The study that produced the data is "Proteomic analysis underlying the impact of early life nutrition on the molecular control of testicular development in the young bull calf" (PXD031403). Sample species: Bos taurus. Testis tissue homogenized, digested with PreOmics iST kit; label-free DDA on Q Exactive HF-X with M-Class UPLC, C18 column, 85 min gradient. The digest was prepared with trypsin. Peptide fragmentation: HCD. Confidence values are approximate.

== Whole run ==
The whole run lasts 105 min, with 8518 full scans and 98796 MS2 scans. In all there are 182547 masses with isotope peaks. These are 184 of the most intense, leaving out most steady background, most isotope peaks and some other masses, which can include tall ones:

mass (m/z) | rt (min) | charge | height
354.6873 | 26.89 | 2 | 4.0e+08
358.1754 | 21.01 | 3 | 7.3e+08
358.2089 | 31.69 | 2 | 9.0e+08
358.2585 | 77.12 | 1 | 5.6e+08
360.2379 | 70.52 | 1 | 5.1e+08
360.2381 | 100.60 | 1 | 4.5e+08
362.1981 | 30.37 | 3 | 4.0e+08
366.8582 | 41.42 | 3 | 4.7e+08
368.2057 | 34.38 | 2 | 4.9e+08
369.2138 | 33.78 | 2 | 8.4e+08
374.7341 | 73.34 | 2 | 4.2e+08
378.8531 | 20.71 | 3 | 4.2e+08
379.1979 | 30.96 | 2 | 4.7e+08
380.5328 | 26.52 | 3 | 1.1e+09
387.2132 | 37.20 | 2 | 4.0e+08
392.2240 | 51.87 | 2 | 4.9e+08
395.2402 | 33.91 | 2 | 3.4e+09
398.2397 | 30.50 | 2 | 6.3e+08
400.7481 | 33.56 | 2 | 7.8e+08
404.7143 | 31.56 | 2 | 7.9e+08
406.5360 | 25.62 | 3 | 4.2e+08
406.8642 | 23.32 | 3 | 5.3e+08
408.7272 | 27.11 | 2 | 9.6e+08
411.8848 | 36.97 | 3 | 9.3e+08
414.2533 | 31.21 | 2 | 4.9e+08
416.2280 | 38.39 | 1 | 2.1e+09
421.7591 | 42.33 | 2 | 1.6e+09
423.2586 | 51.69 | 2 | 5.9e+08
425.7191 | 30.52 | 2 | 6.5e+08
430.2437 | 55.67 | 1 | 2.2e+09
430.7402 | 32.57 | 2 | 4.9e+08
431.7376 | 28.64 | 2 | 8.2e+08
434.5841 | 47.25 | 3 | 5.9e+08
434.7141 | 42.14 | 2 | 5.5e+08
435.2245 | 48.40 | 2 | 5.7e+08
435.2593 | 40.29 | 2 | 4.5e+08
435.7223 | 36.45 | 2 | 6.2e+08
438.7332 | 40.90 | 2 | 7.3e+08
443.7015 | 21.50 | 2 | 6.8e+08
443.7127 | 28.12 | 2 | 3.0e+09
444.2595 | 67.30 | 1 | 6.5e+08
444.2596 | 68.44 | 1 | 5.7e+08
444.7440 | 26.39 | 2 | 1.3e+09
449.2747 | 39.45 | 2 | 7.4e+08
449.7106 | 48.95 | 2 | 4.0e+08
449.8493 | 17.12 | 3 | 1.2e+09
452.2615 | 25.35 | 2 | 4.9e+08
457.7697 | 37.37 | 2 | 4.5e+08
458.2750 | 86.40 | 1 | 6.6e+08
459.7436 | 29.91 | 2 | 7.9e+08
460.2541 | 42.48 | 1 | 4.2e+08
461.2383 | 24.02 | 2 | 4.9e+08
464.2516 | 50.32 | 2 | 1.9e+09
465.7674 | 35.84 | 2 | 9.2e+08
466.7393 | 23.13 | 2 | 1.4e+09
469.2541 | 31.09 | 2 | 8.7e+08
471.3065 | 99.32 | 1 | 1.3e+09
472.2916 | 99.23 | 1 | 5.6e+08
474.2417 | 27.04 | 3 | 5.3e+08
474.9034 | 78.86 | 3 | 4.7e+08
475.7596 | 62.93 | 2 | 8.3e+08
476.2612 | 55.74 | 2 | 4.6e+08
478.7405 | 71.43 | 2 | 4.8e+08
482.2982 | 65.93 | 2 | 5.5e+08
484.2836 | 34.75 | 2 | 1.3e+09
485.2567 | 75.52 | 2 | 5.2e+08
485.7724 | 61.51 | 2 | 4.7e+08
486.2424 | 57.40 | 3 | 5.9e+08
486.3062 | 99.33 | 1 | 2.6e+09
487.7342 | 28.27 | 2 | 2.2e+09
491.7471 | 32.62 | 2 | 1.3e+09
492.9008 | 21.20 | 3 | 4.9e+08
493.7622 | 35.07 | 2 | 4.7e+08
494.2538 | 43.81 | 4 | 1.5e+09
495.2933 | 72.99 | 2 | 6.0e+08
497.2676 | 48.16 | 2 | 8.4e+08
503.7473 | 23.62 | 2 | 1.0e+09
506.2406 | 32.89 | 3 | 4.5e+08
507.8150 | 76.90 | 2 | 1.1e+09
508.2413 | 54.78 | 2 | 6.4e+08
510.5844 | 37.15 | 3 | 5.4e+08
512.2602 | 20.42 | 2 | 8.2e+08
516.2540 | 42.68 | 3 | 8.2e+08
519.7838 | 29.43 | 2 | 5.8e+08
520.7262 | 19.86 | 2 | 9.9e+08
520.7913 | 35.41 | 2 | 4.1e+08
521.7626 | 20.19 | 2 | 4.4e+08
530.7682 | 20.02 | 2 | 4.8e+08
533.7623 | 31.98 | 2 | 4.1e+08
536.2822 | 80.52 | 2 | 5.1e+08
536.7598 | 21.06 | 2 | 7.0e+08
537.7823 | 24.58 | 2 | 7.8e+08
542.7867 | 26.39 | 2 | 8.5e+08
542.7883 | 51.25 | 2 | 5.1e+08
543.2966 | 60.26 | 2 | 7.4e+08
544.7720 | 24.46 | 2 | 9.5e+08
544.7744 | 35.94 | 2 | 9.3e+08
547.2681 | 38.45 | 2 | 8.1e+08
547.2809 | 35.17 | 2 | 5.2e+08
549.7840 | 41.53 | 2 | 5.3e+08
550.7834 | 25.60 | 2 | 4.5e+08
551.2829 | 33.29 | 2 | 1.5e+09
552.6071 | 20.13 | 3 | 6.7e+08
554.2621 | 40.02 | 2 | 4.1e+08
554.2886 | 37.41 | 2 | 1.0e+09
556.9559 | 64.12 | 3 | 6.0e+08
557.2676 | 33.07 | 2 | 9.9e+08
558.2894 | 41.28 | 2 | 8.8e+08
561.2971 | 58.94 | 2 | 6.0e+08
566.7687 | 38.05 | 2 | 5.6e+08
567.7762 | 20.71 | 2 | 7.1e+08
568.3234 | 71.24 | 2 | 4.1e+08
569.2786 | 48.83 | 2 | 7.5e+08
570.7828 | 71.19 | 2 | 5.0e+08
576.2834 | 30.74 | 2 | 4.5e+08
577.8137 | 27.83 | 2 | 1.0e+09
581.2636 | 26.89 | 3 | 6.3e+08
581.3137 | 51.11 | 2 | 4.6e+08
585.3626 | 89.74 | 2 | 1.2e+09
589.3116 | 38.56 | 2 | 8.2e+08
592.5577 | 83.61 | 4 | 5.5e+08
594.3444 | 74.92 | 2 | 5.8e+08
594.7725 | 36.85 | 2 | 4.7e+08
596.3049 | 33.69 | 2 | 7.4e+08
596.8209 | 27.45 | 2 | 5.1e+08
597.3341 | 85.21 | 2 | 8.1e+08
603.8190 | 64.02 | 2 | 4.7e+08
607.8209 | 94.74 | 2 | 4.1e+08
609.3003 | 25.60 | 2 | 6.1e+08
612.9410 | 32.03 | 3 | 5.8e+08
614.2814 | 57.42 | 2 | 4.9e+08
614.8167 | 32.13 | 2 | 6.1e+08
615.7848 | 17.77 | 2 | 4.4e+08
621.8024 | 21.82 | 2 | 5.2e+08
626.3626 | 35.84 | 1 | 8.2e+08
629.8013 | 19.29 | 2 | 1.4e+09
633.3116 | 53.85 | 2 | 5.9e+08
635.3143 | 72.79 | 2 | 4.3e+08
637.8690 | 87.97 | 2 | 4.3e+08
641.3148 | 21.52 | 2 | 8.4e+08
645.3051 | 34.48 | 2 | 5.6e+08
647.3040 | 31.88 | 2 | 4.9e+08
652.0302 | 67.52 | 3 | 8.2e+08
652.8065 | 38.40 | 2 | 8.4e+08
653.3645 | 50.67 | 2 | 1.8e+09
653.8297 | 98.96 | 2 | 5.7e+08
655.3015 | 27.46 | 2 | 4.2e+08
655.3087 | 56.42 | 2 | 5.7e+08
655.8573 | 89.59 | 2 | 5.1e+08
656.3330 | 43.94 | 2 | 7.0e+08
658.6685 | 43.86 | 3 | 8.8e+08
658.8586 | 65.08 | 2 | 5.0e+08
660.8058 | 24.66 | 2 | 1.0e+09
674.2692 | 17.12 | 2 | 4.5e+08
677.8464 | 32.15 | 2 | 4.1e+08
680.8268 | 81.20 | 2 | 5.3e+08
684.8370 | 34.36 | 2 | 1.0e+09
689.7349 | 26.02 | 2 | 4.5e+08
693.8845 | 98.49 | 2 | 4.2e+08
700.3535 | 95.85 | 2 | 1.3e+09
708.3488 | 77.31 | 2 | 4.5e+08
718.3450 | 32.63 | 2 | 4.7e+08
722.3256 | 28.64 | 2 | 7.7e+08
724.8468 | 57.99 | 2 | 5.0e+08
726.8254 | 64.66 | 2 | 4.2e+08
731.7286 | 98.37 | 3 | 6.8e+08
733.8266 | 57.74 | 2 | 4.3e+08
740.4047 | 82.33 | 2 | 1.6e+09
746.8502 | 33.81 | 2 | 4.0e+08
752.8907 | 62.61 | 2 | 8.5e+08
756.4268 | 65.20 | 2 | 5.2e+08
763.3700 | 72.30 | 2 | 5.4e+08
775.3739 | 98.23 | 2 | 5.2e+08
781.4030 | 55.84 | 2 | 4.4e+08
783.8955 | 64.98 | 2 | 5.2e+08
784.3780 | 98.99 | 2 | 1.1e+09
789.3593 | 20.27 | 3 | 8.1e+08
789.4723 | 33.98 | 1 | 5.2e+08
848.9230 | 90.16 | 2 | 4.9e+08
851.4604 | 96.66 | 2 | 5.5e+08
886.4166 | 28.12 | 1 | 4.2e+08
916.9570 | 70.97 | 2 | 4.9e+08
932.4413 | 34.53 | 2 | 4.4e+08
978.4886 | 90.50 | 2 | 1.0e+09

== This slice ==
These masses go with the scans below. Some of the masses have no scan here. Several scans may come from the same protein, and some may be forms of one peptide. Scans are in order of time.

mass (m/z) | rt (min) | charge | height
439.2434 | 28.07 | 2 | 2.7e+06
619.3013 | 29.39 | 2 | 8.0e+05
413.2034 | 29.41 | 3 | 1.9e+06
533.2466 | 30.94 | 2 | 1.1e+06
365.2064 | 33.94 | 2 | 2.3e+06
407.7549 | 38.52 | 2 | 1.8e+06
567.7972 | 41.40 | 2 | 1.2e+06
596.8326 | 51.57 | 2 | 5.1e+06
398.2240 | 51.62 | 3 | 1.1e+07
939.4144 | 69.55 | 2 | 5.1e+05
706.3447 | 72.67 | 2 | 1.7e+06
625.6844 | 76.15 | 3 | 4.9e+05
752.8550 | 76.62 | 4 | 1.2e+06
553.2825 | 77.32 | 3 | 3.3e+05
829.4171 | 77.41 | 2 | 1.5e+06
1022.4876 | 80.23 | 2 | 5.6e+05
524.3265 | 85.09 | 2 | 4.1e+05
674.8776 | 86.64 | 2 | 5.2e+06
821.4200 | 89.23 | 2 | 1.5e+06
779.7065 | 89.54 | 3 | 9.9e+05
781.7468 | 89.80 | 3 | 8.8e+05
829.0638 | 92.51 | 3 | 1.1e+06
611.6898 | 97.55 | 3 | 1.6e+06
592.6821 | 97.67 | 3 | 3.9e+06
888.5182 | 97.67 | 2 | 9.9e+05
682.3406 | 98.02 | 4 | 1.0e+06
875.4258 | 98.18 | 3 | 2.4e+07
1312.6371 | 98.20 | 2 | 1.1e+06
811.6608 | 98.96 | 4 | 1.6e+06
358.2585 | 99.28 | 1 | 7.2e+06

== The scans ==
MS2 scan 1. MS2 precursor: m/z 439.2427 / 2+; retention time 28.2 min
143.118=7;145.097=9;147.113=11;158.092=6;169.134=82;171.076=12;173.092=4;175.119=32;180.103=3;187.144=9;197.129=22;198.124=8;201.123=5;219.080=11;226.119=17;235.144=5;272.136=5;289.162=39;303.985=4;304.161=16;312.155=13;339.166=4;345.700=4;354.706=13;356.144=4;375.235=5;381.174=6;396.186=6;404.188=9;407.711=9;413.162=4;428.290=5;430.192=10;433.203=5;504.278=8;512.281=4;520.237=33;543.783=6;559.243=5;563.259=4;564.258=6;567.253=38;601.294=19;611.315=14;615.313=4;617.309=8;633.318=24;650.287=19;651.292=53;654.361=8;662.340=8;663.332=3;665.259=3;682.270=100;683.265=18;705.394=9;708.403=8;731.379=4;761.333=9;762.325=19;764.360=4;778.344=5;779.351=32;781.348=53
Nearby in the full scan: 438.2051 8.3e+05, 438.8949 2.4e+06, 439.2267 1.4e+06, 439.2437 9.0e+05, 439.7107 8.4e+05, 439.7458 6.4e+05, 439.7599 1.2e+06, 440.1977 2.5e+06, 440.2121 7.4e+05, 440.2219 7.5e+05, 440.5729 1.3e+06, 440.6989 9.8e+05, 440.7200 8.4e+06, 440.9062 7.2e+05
Possible identities: none found

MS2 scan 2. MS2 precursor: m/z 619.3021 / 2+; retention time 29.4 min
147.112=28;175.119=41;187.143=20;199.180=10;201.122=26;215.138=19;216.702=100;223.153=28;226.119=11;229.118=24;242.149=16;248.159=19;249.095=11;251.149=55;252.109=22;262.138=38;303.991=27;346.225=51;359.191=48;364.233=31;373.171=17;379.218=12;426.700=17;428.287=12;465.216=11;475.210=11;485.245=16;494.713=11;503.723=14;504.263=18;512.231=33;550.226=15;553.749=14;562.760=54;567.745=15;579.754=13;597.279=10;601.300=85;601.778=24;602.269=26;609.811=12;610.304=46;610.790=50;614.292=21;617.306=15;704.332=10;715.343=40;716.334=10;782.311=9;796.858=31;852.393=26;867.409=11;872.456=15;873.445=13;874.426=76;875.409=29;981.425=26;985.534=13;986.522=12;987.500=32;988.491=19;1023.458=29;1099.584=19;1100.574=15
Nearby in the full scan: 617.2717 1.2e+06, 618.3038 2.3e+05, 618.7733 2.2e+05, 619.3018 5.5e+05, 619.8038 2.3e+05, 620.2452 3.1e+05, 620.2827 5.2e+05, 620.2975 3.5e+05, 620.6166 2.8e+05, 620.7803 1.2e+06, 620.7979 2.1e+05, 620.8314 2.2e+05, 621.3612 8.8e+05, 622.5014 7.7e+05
Possible identities:
#1 LTGNHTEFYR [99%]
Source protein: Mitochondrial inner membrane protein OXA1L (OXA1L, Q3SYV3)
Matched peaks: 175.12 [y1 +R] | 485.25 [y3 +FY] | 614.29 [y4 +E] | 715.34 [y5 +T] | 852.39 [y6 +H] | 426.70 [y6²⁺] | 1023.46 [y8 +GN] | 512.23 [y8²⁺] | 562.76 [y9²⁺ +T] | 215.14 [b2 +LT] | 262.14 [b5²⁺ +GNH] | 475.21 [y7-NH3²⁺] | 503.72 [y8-NH3²⁺] | 553.75 [y9-H2O²⁺] | 187.14 [a2] | 610.30 [precursor-H2O²⁺] | 610.79 [precursor-NH3²⁺]

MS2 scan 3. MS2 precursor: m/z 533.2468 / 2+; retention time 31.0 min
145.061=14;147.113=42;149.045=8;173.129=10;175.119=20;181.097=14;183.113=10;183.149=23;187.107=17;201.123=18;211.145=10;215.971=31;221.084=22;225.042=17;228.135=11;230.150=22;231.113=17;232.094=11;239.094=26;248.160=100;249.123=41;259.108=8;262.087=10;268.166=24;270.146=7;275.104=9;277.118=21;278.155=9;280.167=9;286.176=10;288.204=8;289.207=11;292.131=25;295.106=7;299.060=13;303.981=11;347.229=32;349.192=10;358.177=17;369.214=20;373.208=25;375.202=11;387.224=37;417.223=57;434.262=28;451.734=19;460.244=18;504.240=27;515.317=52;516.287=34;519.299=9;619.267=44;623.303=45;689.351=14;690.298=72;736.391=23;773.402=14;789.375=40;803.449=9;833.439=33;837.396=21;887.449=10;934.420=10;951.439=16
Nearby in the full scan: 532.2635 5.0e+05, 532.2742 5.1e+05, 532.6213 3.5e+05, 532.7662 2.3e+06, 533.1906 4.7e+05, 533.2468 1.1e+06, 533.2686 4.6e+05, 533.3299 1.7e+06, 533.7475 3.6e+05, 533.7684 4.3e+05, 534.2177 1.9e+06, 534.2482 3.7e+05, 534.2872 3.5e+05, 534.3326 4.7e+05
Possible identities:
#1 EFVADEAER [99%]
Source protein: Ribosomal protein S6 kinase (RPS6KA5, A0AAA9T7Z7)
Matched peaks: 175.12 [y1 +R] | 375.20 [y3 +AE] | 504.24 [y4 +E] | 619.27 [y5 +D] | 690.30 [y6 +A] | 789.38 [y7 +V] | 277.12 [b2 +EF] | 259.11 [b2-H2O] | 358.18 [b3-H2O] | 249.12 [a2]

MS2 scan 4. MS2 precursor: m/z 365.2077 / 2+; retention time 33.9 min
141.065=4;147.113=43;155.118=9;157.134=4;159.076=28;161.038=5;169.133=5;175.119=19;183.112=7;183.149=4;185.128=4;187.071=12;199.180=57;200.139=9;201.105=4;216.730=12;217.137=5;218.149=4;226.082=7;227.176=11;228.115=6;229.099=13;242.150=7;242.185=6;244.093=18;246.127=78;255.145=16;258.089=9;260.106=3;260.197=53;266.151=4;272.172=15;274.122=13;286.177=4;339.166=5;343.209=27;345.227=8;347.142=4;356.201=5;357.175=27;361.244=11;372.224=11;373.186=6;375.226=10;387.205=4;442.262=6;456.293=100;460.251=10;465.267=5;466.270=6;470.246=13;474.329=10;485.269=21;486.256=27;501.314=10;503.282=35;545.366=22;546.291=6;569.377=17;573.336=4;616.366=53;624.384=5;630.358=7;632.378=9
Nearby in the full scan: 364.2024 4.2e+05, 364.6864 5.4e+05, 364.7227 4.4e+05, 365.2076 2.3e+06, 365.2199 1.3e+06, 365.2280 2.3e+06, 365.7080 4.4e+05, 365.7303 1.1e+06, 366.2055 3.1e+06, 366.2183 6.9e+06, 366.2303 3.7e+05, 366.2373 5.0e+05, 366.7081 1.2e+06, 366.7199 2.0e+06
Possible identities: unidentified

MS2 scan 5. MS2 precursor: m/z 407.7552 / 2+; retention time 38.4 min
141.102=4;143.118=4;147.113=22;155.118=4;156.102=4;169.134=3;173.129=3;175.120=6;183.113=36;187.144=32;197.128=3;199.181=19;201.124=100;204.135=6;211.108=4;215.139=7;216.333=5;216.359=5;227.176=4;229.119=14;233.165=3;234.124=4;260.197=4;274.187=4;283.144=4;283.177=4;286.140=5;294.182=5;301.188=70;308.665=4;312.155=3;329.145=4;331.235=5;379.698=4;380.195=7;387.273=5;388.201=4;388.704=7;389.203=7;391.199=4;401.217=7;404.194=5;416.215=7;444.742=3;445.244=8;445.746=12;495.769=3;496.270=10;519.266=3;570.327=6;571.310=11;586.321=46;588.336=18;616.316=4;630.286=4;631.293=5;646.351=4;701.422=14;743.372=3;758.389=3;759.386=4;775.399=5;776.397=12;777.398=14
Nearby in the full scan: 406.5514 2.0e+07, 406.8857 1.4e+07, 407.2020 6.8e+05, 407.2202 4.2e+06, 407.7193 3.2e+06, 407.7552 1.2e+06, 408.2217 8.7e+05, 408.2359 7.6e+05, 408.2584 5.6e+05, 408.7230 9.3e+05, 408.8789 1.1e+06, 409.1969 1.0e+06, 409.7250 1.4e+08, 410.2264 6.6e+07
Possible identities:
#1 LLQEALK [30%]
#2 LLQEAIK [30%]
#3 LLEQALK [15%]
Source protein: Pre-mRNA-processing factor 39 (PRPF39, F6RTG2), if the peptide is right
Matched peaks for the leading candidate: 147.11 [y1 +K] | 260.20 [y2 +L] | 331.24 [y3 +A] | 588.34 [y5 +QE] | 701.42 [y6 +L] | 227.18 [b2 +LL] | 570.33 [y5-H2O] | 571.31 [y5-NH3] | 199.18 [a2]

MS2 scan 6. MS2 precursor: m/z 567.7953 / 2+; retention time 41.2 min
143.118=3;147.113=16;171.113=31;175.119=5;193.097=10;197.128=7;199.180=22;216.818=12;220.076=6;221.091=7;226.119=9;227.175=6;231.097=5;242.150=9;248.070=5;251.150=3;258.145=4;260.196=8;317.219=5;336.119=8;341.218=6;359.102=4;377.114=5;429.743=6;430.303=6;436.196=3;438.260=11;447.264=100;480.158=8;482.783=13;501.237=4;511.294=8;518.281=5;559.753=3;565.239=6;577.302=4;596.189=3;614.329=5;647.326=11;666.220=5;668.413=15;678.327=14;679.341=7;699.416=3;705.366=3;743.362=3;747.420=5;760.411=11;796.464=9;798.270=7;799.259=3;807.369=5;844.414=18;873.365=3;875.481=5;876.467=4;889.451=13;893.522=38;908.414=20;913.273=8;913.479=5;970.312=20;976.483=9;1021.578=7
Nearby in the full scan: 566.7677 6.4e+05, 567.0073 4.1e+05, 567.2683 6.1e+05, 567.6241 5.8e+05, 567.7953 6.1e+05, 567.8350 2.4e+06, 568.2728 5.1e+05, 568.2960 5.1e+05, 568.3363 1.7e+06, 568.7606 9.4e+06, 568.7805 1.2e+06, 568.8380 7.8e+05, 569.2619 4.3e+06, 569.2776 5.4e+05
Possible identities:
#1 LITEIENM(ox)R [90%]
Source protein: Pre-mRNA-processing factor 39 (PRPF39, F6RTG2)
Matched peaks: 175.12 [y1 +R] | 436.20 [y3 +NM(ox)] | 565.24 [y4 +E] | 678.33 [y5 +I] | 807.37 [y6 +E] | 908.41 [y7 +T] | 227.18 [b2 +LI] | 614.33 [y5-CH4SO] | 844.41 [y7-CH4SO] | 199.18 [a2]
Looks chimeric with: C(cam)SELEEELK (2+), giving 147.11 [y1] | 248.07 [b2] | 260.20 [y2] | 377.11 [b3] | 518.28 [y4] | 647.33 [y5] | 760.41 [y6] | 889.45 [y7] | 976.48 [y8]

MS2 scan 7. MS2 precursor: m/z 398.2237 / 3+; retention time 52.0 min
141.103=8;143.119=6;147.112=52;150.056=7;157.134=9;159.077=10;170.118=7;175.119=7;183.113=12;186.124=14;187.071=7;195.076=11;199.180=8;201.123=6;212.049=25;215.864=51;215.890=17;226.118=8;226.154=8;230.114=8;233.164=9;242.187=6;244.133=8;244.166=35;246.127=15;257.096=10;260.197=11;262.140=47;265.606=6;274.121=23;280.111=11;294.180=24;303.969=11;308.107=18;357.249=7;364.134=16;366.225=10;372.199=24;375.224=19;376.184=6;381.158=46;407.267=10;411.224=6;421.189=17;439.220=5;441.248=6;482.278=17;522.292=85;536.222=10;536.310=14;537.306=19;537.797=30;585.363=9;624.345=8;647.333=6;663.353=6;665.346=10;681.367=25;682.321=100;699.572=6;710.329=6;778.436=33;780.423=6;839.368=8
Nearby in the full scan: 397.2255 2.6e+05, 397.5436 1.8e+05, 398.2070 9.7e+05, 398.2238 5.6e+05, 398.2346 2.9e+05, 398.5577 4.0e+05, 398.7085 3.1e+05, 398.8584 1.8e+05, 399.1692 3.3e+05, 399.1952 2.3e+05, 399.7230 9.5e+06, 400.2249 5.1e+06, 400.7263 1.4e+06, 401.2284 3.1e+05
Possible identities:
#1 TQGKIEELFK [99%]
Source protein: Serpin A3-1 (SERPINA3-1, Q9TTE1) (or a close relative)
Matched peaks: 147.11 [y1 +K] | 294.18 [y2 +F] | 407.27 [y3 +L] | 536.31 [y4 +E] | 665.35 [y5 +E] | 778.44 [y6 +I] | 482.28 [y8²⁺ +GK] | 230.11 [b2 +TQ] | 647.33 [y5-H2O] | 537.31 [y9-H2O²⁺] | 537.80 [y9-NH3²⁺]

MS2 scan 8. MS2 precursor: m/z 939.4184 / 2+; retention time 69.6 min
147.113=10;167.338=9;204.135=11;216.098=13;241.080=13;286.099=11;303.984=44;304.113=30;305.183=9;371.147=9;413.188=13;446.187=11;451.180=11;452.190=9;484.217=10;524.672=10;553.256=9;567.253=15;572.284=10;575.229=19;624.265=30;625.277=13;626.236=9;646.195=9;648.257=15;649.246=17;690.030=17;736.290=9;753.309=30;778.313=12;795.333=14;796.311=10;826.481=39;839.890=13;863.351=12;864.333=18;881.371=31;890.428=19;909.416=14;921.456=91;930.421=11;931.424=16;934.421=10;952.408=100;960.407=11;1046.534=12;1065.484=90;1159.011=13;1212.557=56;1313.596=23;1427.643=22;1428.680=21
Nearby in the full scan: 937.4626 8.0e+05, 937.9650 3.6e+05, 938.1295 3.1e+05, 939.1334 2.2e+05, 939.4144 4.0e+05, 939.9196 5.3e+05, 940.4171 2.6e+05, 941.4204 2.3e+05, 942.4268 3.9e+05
Possible identities: unknown

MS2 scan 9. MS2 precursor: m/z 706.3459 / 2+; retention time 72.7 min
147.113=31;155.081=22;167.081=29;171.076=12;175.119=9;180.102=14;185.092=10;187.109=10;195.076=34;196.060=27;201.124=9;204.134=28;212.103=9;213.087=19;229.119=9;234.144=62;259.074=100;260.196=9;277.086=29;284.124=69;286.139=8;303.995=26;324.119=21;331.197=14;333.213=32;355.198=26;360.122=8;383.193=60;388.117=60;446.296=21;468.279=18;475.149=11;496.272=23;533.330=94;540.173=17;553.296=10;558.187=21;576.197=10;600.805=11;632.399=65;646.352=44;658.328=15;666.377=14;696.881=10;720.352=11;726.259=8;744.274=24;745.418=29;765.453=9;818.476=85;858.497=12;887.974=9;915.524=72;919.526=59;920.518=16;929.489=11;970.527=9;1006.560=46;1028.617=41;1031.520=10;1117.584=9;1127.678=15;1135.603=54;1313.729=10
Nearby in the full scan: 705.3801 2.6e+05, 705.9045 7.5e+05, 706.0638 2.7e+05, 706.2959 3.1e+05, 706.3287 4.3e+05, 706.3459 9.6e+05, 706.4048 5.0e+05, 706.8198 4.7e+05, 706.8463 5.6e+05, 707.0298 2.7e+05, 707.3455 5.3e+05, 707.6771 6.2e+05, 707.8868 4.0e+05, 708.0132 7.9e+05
Possible identities:
#1 EM(ox)ESTWVSLVSK [99%]
Source protein: Pre-mRNA-splicing factor SPF27 (BCAS2, Q5E9D4)
Matched peaks: 147.11 [y1 +K] | 234.14 [y2 +S] | 333.21 [y3 +V] | 446.30 [y4 +L] | 533.33 [y5 +S] | 632.40 [y6 +V] | 818.48 [y7 +W] | 919.53 [y8 +T] | 1006.56 [y9 +S] | 1135.60 [y10 +E] | 277.09 [b2 +EM(ox)] | 1117.58 [y10-H2O] | 213.09 [b2-CH4SO] | 259.07 [b2-H2O] | 388.12 [b3-H2O] | 475.15 [b4-H2O] | 576.20 [b5-H2O] | 187.11 [VS internal] | 201.12 [SL internal]

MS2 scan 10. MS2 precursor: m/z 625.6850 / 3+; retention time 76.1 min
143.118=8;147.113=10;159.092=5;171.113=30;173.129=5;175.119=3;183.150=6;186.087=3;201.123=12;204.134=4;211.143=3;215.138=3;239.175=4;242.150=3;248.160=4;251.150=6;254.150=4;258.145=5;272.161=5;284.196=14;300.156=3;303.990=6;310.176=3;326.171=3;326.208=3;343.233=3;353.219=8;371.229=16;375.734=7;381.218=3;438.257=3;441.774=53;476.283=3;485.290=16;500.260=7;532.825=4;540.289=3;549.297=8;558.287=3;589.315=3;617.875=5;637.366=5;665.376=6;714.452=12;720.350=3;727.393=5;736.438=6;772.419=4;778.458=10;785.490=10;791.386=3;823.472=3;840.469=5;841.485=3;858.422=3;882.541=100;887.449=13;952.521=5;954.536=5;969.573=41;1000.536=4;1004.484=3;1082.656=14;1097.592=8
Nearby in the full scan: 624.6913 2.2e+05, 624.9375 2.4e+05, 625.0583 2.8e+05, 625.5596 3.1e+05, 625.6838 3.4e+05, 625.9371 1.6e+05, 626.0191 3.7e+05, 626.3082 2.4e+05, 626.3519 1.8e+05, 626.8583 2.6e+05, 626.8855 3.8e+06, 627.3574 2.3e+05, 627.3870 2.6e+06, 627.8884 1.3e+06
Possible identities:
#1 GLHTKGALPLDTITFYK [98%]
Source protein: Endoplasmic reticulum resident protein 29 (ERP29, P81623)
Matched peaks: 147.11 [y1 +K] | 310.18 [y2 +Y] | 558.29 [y4 +TF] | 772.42 [y6 +TI] | 887.45 [y7 +D] | 1000.54 [y8 +L] | 1097.59 [y9 +P] | 549.30 [y9²⁺] | 171.11 [b2 +GL] | 665.38 [b7] | 778.46 [b8 +L] | 438.26 [b9²⁺ +P] | 540.29 [y4-H2O] | 381.22 [b8-NH3²⁺] | 143.12 [a2] | 242.15 [GAL internal] | 326.17 [PLD internal]

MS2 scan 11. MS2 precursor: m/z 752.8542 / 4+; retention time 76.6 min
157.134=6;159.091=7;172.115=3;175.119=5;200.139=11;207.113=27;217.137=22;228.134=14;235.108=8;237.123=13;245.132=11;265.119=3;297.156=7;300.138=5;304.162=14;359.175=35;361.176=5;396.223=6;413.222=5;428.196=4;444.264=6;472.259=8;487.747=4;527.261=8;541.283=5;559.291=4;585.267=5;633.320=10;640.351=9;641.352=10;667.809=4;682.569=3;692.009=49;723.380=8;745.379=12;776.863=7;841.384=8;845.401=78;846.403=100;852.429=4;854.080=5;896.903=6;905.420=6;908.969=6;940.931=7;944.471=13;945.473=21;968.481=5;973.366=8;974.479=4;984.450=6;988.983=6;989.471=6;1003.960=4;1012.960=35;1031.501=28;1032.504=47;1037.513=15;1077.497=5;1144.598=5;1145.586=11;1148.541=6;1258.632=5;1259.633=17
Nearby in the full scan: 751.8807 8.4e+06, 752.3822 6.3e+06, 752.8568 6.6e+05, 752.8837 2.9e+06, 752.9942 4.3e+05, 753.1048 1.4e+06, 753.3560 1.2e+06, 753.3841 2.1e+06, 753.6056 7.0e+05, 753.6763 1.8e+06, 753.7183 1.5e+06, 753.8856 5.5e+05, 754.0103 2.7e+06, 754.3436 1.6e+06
Possible identities:
#1 TYQGPQSLEEVC(cam)VYHSGVPIFHEGM(ox)K [60%]
Source protein: Cysteine and histidine-rich domain-containing protein 1 (CHORDC1, Q29RL2), if the peptide is right
Matched peaks: 974.48 [y8] | 487.75 [y8²⁺] | 265.12 [b2 +TY] | 300.14 [y5-H2O²⁺] | 237.12 [a2]
Looks chimeric with: MINLSVPDTIDER (2+), giving 175.12 [y1] | 245.13 [b2] | 304.16 [y2] | 359.18 [b3] | 472.26 [b4] | 559.29 [b5] | 633.32 [y5] | 845.40 [y7] | 944.47 [y8] | 1031.50 [y9] | 1258.63 [y11]

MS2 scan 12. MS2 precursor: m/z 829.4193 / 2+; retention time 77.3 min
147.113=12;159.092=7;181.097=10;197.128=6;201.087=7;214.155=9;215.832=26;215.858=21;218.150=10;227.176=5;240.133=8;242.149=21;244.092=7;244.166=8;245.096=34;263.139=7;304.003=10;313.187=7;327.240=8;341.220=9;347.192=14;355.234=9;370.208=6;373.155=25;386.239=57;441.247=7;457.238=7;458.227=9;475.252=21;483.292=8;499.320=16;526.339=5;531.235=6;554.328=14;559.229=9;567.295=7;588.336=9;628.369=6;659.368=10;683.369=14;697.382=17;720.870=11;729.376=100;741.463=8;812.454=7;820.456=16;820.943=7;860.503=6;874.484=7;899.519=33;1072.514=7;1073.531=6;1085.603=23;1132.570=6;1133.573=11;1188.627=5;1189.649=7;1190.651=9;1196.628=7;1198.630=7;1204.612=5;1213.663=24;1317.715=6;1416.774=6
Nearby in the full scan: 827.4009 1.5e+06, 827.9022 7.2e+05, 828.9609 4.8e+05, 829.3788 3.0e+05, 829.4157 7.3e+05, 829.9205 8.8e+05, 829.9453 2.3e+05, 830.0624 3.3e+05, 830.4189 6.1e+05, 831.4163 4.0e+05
Possible identities:
#1 AEPM(ox)QWASLELPAAK [99%]
Source protein: Cysteine and histidine-rich domain-containing protein 1 (CHORDC1, Q29RL2)
Matched peaks: 147.11 [y1 +K] | 218.15 [y2 +A] | 386.24 [y4 +PA] | 499.32 [y5 +L] | 628.37 [y6 +E] | 899.52 [y9 +ASL] | 1085.60 [y10 +W] | 1213.66 [y11 +Q] | 729.38 [y13²⁺ +PM(ox)] | 201.09 [b2 +AE] | 1196.63 [y11-NH3] | 697.38 [y13-CH4SO²⁺] | 720.87 [y13-NH3²⁺] | 240.13 [PAA internal] | 373.16 [PM(ox)Q internal] | 159.09 [imm(W)]

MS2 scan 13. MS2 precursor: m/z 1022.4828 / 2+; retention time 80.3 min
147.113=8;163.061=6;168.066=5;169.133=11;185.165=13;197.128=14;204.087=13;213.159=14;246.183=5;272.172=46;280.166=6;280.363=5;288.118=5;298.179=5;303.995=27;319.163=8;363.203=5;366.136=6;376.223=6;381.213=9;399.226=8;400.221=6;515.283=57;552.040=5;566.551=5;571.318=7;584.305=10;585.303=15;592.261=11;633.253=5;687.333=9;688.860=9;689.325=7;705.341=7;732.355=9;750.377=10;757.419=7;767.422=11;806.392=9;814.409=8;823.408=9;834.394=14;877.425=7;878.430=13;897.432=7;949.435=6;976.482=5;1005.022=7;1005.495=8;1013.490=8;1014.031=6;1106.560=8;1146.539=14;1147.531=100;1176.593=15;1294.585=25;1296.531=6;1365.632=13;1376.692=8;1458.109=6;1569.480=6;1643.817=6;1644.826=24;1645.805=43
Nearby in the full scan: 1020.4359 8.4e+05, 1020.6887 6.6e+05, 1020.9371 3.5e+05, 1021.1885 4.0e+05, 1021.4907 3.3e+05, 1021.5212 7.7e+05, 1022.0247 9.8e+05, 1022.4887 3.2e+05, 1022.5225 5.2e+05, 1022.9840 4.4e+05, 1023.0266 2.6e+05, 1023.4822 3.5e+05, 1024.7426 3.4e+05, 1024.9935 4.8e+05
Possible identities:
#1 VLYSSEAFPTN(deam)FGDPEAAK [98%]
Source protein: a variant or close relative of Serpin A3-1 (SERPINA3-1, Q9TTE1)
Matched peaks: 147.11 [y1 +K] | 515.28 [y5] | 687.33 [y7 +GD] | 834.39 [y8 +F] | 949.44 [y9 +N(deam)] | 1147.53 [y11 +PT] | 1294.59 [y12 +F] | 1365.63 [y13 +A] | 213.16 [b2 +VL] | 376.22 [b3 +Y] | 750.38 [b7] | 897.43 [b8 +F] | 400.22 [y4-H2O] | 732.36 [b7-H2O] | 976.48 [b9-H2O] | 185.17 [a2] | 1013.49 [precursor-H2O²⁺] | 288.12 [SEA internal] | 633.25 [PTN(deam)FGD internal]

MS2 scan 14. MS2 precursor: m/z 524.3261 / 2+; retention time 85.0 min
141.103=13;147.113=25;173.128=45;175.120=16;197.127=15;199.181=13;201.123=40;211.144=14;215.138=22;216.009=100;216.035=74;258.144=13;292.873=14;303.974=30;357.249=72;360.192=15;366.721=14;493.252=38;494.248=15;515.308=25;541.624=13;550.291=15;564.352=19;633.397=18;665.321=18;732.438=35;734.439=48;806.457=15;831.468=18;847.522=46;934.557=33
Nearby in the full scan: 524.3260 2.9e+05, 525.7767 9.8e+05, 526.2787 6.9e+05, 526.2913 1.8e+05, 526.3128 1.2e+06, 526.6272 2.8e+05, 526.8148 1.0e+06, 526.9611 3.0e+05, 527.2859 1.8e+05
Possible identities:
#1 LSLTYLPIK [99%]
Source protein: Lutropin-choriogonadotropic hormone receptor (LHCGR, Q28005)
Matched peaks: 147.11 [y1 +K] | 357.25 [y3 +PI] | 633.40 [y5 +YL] | 734.44 [y6 +T] | 847.52 [y7 +L] | 934.56 [y8 +S] | 201.12 [b2 +LS] | 173.13 [a2]

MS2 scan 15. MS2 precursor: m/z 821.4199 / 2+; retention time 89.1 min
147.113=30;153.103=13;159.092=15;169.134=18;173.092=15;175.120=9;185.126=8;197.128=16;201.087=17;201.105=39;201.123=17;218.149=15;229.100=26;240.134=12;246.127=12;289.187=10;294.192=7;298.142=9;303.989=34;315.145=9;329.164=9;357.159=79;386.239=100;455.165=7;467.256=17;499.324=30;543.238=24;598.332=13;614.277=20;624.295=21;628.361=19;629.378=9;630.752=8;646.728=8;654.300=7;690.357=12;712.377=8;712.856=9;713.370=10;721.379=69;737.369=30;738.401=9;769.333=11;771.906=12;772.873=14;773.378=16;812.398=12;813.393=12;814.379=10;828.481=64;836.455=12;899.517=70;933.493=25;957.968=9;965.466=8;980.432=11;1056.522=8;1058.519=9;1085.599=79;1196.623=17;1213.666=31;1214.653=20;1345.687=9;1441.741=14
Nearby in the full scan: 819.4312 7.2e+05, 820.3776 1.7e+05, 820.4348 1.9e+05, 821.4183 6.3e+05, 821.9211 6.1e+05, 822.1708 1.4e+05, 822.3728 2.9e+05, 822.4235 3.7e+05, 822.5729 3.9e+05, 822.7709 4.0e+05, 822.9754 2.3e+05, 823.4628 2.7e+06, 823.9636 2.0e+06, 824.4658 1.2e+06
Compared with scan 12, the neutral mass is about 16.00 Da lighter. The peaks in common include that scan's y1, y2, y4, y5, y6, y9, y10 and y11. Shifted by that mass, divided by the ion's charge: scan 12's y13²⁺ to 721.38.
Possible identities:
#1 AEPMQWASLELPAAK [99%]
Source protein: Cysteine and histidine-rich domain-containing protein 1 (CHORDC1, Q29RL2)
Matched peaks: 147.11 [y1 +K] | 218.15 [y2 +A] | 289.19 [y3 +A] | 386.24 [y4 +P] | 499.32 [y5 +L] | 628.36 [y6 +E] | 828.48 [y8 +SL] | 899.52 [y9 +A] | 1085.60 [y10 +W] | 1213.67 [y11 +Q] | 1441.74 [y13 +PM] | 721.38 [y13²⁺] | 201.09 [b2 +AE] | 298.14 [b3 +P] | 201.12 [y2-NH3] | 1196.62 [y11-NH3] | 598.33 [y11-H2O²⁺] | 712.38 [y13-H2O²⁺] | 173.09 [a2] | 201.11 [PM-CO internal] | 229.10 [PM internal] | 240.13 [PAA internal] | 315.15 [QW internal] | 357.16 [PMQ internal] | 543.24 [PMQW internal] | 614.28 [PMQWA internal] | 159.09 [imm(W)]

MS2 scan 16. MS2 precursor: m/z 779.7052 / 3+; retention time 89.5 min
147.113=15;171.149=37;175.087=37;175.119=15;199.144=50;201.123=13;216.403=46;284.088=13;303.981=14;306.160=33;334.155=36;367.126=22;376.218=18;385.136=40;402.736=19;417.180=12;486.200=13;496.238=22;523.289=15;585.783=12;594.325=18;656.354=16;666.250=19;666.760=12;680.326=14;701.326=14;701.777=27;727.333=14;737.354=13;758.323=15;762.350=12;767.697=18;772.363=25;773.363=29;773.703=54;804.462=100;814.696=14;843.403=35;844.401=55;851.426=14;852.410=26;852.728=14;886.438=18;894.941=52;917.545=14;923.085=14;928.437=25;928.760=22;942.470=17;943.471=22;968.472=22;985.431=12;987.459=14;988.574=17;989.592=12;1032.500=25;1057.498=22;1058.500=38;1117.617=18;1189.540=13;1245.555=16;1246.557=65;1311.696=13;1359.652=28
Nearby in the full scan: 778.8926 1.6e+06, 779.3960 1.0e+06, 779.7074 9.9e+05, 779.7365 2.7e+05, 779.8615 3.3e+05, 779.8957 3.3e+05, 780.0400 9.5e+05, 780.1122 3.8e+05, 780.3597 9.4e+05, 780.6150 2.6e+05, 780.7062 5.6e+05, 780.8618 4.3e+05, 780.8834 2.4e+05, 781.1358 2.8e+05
Possible identities:
#1 QGDTFSC(cam)MVGHEALPLAFTQK [99%]
Source protein: Ig-like domain-containing protein (A5D7Q2)
Matched peaks: 147.11 [y1 +K] | 376.22 [y3 +TQ] | 523.29 [y4 +F] | 594.33 [y5 +A] | 804.46 [y7 +PL] | 402.74 [y7²⁺] | 917.55 [y8 +L] | 988.57 [y9 +A] | 1117.62 [y10 +E] | 1311.70 [y12 +GH] | 656.35 [y12²⁺] | 851.43 [y15²⁺ +C(cam)MV] | 894.94 [y16²⁺ +S] | 968.47 [y17²⁺ +F] | 886.44 [y16-NH3²⁺] | 284.09 [b3-NH3] | 385.14 [b4-NH3] | 666.76 [b12-NH3²⁺] | 701.78 [b13-H2O²⁺] | 758.32 [b14-H2O²⁺] | 773.70 [precursor-H2O³⁺]
Looks chimeric with: VVIGMDVAASEFYR (2+), giving 175.12 [y1] | 199.14 [b2] | 701.33 [y5] | 772.36 [y6] | 843.40 [y7] | 942.47 [y8] | 1057.50 [y9] | 1245.56 [y11]

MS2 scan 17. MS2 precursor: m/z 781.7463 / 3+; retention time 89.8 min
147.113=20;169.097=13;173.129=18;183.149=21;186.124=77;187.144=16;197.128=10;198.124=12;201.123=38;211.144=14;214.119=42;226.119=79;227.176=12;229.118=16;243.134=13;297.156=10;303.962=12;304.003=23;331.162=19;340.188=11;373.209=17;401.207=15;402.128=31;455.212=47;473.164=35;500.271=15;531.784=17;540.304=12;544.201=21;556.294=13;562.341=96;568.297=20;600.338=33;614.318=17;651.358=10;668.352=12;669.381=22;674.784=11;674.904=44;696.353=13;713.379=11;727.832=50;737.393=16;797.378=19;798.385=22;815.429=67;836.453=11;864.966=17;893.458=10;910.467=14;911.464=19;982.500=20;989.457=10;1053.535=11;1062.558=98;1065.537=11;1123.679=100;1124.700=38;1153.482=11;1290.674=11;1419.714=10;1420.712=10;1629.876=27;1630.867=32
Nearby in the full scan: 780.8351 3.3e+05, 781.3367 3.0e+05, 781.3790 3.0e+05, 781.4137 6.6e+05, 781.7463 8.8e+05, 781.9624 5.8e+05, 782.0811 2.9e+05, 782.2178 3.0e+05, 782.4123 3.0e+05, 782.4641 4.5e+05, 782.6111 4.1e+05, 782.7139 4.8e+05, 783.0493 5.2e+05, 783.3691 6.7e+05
Possible identities:
#1 NVTEGLVPIEDIPEVHPDLQK as its M+1 isotope [99%]
Source protein: ATP-dependent RNA helicase (DDX51, A0A3Q1MS44)
Matched peaks: 147.11 [y1 +K] | 600.34 [y5] | 737.39 [y6 +H] | 836.45 [y7 +V] | 1062.56 [y9 +PE] | 531.78 [y9²⁺] | 1290.67 [y11 +DI] | 1419.71 [y12 +E] | 815.43 [y14²⁺ +PI] | 864.97 [y15²⁺ +V] | 214.12 [b2 +NV] | 614.32 [b6] | 713.38 [b7 +V] | 297.16 [b3-H2O] | 696.35 [b7-NH3] | 911.46 [b17-H2O²⁺] | 186.12 [a2] | 340.19 [PIE internal] | 401.21 [TEGL internal] | 455.21 [PIED internal] | 568.30 [PIEDI internal] | 1420.71 [y12 M+1]

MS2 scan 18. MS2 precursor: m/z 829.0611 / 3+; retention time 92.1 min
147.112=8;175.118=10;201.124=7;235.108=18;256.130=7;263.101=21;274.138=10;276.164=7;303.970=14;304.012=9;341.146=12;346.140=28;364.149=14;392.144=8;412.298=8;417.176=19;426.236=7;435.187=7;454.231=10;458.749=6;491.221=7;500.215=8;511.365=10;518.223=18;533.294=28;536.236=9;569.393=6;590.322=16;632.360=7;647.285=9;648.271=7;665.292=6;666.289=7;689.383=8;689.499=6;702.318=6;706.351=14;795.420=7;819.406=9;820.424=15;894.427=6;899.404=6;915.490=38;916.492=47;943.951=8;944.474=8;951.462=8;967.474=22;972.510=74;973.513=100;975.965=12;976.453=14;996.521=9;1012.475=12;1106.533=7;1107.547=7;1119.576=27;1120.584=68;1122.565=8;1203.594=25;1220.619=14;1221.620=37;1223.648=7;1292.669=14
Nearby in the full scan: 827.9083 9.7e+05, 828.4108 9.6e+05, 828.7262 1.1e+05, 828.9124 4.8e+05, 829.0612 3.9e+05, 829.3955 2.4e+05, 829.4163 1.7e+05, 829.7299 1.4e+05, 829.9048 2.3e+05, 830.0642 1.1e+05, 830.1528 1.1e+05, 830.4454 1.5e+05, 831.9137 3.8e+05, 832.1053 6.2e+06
Possible identities: unidentified
Several fragments fit a peptide of similar m/z: DFTATFGPLDSLNTR (2+), giving 175.12 [y1] | 263.10 [b2] | 276.16 [y2] | 364.15 [b3] | 435.19 [b4] | 536.24 [b5] | 590.32 [y5] | 915.49 [y8] | 972.51 [y9] | 1119.58 [y10] | 1220.62 [y11]

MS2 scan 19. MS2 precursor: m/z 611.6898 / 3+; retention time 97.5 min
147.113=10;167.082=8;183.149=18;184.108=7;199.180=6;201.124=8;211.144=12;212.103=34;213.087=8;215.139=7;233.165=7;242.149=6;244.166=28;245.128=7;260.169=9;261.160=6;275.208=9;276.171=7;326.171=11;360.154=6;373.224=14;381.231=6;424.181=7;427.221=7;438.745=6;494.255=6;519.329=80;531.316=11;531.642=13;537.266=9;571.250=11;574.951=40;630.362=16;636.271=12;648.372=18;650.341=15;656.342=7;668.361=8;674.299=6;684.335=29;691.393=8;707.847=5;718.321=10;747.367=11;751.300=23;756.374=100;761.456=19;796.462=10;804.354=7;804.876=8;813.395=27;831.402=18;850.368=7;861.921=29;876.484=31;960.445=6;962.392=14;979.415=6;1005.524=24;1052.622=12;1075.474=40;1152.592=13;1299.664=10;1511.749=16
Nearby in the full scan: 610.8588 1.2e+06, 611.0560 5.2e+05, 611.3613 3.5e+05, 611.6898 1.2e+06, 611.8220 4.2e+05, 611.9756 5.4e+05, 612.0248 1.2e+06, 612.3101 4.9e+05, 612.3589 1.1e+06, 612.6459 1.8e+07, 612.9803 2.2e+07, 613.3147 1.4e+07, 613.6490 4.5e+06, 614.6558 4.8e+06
Possible identities:
#1 GALPLDTITFYK(cam)VIPK [35%]
Source protein: Endoplasmic reticulum resident protein 29 (ERP29, P81623), if the peptide is right
Matched peaks: 147.11 [y1 +K] | 244.17 [y2 +P] | 1052.62 [y8] | 691.39 [y11²⁺ +DTI] | 796.46 [y13²⁺ +PL] | 242.15 [b3 +GAL] | 668.36 [b7] | 650.34 [b7-H2O]

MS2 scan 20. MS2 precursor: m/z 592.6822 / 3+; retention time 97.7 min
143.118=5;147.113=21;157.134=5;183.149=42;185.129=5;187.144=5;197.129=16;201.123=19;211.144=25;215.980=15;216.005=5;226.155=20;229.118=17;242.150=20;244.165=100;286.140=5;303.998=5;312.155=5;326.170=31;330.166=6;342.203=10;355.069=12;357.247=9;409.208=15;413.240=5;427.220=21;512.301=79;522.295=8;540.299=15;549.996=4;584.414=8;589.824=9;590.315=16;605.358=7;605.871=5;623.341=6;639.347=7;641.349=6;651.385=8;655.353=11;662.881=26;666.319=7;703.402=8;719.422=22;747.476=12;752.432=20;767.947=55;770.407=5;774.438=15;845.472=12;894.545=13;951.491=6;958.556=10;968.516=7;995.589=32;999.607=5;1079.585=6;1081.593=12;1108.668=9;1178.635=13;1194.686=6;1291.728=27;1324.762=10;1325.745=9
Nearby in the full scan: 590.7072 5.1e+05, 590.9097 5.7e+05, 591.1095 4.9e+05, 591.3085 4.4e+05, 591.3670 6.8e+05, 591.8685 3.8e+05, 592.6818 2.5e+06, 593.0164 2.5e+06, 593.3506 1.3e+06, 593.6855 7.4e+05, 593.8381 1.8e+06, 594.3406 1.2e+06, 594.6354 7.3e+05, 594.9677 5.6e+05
Possible identities:
#1 GALPLDTITFYKVIPK [99%]
Source protein: Endoplasmic reticulum resident protein 29 (ERP29, P81623)
Matched peaks: 147.11 [y1 +K] | 244.17 [y2 +P] | 357.25 [y3 +I] | 584.41 [y5 +KV] | 747.48 [y6 +Y] | 894.55 [y7 +F] | 995.59 [y8 +T] | 1108.67 [y9 +I] | 605.36 [y10²⁺ +T] | 1324.76 [y11 +D] | 662.88 [y11²⁺] | 719.42 [y12²⁺ +L] | 767.95 [y13²⁺ +P] | 512.30 [y13³⁺] | 550.00 [y14³⁺ +L] | 242.15 [b3 +GAL] | 226.16 [y2-H2O] | 312.16 [LDT-H2O internal] | 326.17 [PLD internal] | 330.17 [LDT internal] | 427.22 [PLDT internal] | 540.30 [PLDTI internal] | 641.35 [PLDTIT internal]

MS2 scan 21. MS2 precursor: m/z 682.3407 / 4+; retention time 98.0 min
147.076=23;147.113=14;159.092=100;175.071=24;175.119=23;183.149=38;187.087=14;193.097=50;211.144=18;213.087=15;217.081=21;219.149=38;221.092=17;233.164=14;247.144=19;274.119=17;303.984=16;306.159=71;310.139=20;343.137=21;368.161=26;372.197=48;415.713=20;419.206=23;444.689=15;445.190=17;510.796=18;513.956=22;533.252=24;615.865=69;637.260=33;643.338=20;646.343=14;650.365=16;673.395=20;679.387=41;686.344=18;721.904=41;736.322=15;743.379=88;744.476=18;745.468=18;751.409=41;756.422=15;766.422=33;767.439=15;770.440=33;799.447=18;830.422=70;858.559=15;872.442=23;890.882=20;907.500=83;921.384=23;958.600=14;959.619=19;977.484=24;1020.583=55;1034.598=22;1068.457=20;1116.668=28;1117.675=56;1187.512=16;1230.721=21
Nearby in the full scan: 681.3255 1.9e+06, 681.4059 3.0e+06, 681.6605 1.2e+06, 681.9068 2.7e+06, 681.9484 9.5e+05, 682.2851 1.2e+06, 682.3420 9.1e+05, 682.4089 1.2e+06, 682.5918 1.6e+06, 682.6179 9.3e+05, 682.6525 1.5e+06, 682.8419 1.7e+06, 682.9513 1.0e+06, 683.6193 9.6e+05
Possible identities:
#1 SSWWAHVEM(ox)GPPDPILGVTEAFKR [70%]
#2 SSWW(ox)AHVEMGPPDPILGVTEAFKR [10%]
Source protein: Aspartate aminotransferase, mitochondrial (GOT2, P12344), if the peptide is right
Matched peaks for the leading candidate: 175.12 [y1 +R] | 650.37 [y5] | 751.41 [y6 +T] | 907.50 [y8 +GV] | 1020.58 [y9 +L] | 510.80 [y9²⁺] | 1230.72 [y11 +PI] | 615.87 [y11²⁺] | 721.90 [y13²⁺ +PD] | 513.96 [y14³⁺ +P] | 175.07 [b2 +SS] | 343.14 [b3-H2O] | 147.08 [a2] | 310.14 [PPD internal] | 159.09 [imm(W)]

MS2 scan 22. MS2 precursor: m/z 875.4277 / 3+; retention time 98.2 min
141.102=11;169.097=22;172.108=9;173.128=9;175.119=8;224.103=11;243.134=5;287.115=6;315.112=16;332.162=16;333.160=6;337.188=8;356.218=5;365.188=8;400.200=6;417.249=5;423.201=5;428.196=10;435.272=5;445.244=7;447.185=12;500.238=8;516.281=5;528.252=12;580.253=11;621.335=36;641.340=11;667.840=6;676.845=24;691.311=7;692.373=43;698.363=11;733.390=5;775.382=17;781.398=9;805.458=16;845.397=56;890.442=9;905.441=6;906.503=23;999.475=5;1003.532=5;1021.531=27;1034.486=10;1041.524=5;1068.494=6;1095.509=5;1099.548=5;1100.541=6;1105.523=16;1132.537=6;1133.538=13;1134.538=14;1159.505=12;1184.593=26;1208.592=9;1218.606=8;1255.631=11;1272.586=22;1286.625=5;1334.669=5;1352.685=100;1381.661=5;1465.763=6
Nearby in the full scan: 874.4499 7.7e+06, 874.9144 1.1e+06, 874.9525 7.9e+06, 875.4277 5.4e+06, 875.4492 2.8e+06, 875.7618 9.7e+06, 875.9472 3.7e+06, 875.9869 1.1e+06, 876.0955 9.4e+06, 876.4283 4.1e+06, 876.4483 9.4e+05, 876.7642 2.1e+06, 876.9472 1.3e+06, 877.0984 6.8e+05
Possible identities:
#1 GHGIYLGM(ox)PGC(cam)LPAYDTLAGEFIR [99%]
Source protein: Endoplasmic reticulum resident protein 29 (ERP29, P81623)
Matched peaks: 175.12 [y1 +R] | 435.27 [y3 +FI] | 621.34 [y5 +GE] | 692.37 [y6 +A] | 805.46 [y7 +L] | 906.50 [y8 +T] | 1021.53 [y9 +D] | 1184.59 [y10 +Y] | 1255.63 [y11 +A] | 1352.69 [y12 +P] | 676.85 [y12²⁺] | 1465.76 [y13 +L] | 733.39 [y13²⁺] | 890.44 [y16²⁺ +PGC(cam)] | 365.19 [b4] | 528.25 [b5 +Y] | 641.34 [b6 +L] | 698.36 [b7 +G] | 845.40 [b8 +M(ox)] | 423.20 [b8²⁺] | 999.48 [b10 +PG] | 500.24 [b10²⁺] | 1159.51 [b11 +C(cam)] | 580.25 [b11²⁺] | 1272.59 [b12 +L] | 1095.51 [b21²⁺] | 445.24 [y8-NH3²⁺] | 1003.53 [y9-H2O] | 1334.67 [y12-H2O] | 667.84 [y12-H2O²⁺] | 781.40 [b8-CH4SO] | 1208.59 [b12-CH4SO] | 141.10 [PA-CO internal] | 169.10 [PA internal] | 315.11 [PGC(cam) internal] | 332.16 [PAY internal] | 428.20 [PGC(cam)L internal] | 447.19 [PAYD internal]

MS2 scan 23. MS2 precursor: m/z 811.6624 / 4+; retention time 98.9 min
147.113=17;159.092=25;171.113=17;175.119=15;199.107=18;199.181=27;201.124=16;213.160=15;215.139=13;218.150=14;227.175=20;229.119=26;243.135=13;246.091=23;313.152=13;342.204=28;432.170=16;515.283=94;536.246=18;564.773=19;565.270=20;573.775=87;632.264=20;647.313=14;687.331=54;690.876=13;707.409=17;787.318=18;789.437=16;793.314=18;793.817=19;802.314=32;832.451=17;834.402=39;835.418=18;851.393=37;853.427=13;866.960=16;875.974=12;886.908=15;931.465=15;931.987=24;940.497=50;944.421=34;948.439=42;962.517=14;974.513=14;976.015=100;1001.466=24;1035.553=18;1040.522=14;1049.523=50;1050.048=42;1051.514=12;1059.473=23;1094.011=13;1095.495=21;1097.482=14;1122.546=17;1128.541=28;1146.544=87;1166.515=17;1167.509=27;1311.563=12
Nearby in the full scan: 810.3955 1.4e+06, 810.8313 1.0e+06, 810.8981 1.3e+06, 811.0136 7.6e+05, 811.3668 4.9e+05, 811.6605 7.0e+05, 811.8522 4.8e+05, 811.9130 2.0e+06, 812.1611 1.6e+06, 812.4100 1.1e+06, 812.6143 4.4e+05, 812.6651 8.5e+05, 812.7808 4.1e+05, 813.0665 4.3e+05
Against scan 13, this peptide measures about 1199.67 Da heavier. The peaks in common include that scan's y1, y5, y7 and y8.
Possible identities:
#1 LLDKFIEDARVLYSSEAFPTNFGDPEAAK [99%]
Source protein: a variant or close relative of Serpin A3-1 (SERPINA3-1, Q9TTE1)
Matched peaks: 147.11 [y1 +K] | 218.15 [y2 +A] | 515.28 [y5 +PEA] | 687.33 [y7 +GD] | 834.40 [y8 +F] | 948.44 [y9 +N] | 1146.54 [y11 +PT] | 573.78 [y11²⁺] | 647.31 [y12²⁺ +F] | 227.18 [b2 +LL] | 342.20 [b3 +D] | 974.51 [b8] | 707.41 [b12²⁺] | 832.45 [b14²⁺ +YS] | 875.97 [b15²⁺ +S] | 940.50 [b16²⁺ +E] | 976.02 [b17²⁺ +A] | 201.12 [y2-NH3] | 1128.54 [y11-H2O] | 564.77 [y11-H2O²⁺] | 565.27 [y11-NH3²⁺] | 866.96 [b15-H2O²⁺] | 931.99 [b16-NH3²⁺] | 199.18 [a2] | 171.11 [PT-CO internal] | 199.11 [PT internal] | 213.16 [VL internal] | 215.14 [IE-CO internal] | 229.12 [LD internal] | 243.14 [IE internal] | 313.15 [PTN internal] | 632.26 [PTNFGD internal]

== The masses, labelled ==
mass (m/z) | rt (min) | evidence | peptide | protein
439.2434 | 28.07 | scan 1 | unassigned | -
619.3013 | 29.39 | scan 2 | LTGNHTEFYR | OXA1L
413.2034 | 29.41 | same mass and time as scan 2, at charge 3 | LTGNHTEFYR | OXA1L
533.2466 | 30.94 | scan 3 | EFVADEAER | RPS6KA5
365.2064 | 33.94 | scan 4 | unassigned | -
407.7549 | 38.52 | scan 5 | LLQEALK (only a guess) | PRPF39, if the peptide is right
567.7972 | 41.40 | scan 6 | LITEIENM(ox)R | PRPF39
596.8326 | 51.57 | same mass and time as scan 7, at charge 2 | TQGKIEELFK | SERPINA3-1 (or a close relative)
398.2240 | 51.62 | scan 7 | TQGKIEELFK | SERPINA3-1 (or a close relative)
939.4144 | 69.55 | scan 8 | unassigned | -
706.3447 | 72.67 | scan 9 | EM(ox)ESTWVSLVSK | BCAS2
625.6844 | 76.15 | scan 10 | GLHTKGALPLDTITFYK | ERP29
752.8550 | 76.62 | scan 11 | TYQGPQSLEEVC(cam)VYHSGVPIFHEGM(ox)K (uncertain) | CHORDC1, if the peptide is right
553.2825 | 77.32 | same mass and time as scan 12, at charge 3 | AEPM(ox)QWASLELPAAK | CHORDC1
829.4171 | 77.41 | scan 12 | AEPM(ox)QWASLELPAAK | CHORDC1
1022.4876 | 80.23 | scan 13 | VLYSSEAFPTN(deam)FGDPEAAK | a variant or close relative of SERPINA3-1
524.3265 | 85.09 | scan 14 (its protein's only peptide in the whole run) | LSLTYLPIK | LHCGR (rests on one peptide)
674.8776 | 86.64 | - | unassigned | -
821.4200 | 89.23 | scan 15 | AEPMQWASLELPAAK | CHORDC1
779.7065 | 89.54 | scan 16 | QGDTFSC(cam)MVGHEALPLAFTQK | Ig-like domain-containing protein (A5D7Q2)
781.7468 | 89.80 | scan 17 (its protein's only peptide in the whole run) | NVTEGLVPIEDIPEVHPDLQK as its M+1 isotope | DDX51 (rests on one peptide)
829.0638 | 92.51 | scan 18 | unassigned | -
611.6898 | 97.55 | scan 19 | GALPLDTITFYK(cam)VIPK (only a guess) | ERP29, if the peptide is right
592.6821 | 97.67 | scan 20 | GALPLDTITFYKVIPK | ERP29
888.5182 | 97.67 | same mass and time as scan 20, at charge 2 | GALPLDTITFYKVIPK | ERP29
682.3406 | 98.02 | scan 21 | SSWWAHVEM(ox)GPPDPILGVTEAFKR (uncertain) | GOT2, if the peptide is right
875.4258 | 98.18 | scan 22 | GHGIYLGM(ox)PGC(cam)LPAYDTLAGEFIR | ERP29
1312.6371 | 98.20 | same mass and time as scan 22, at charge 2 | GHGIYLGM(ox)PGC(cam)LPAYDTLAGEFIR | ERP29
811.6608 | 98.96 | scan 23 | LLDKFIEDARVLYSSEAFPTNFGDPEAAK | a variant or close relative of SERPINA3-1
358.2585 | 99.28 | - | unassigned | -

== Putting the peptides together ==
- Scans 7, 13 and 23: 3 peptides of Serpin A3-1 (SERPINA3-1, Q9TTE1) or of its close relatives.
- Scans 10, 20 and 22: 3 peptides of Endoplasmic reticulum resident protein 29 (ERP29, P81623). These scans cover residues 29-49 and 144-167 of its 258 residues. Scan 19 may belong here too.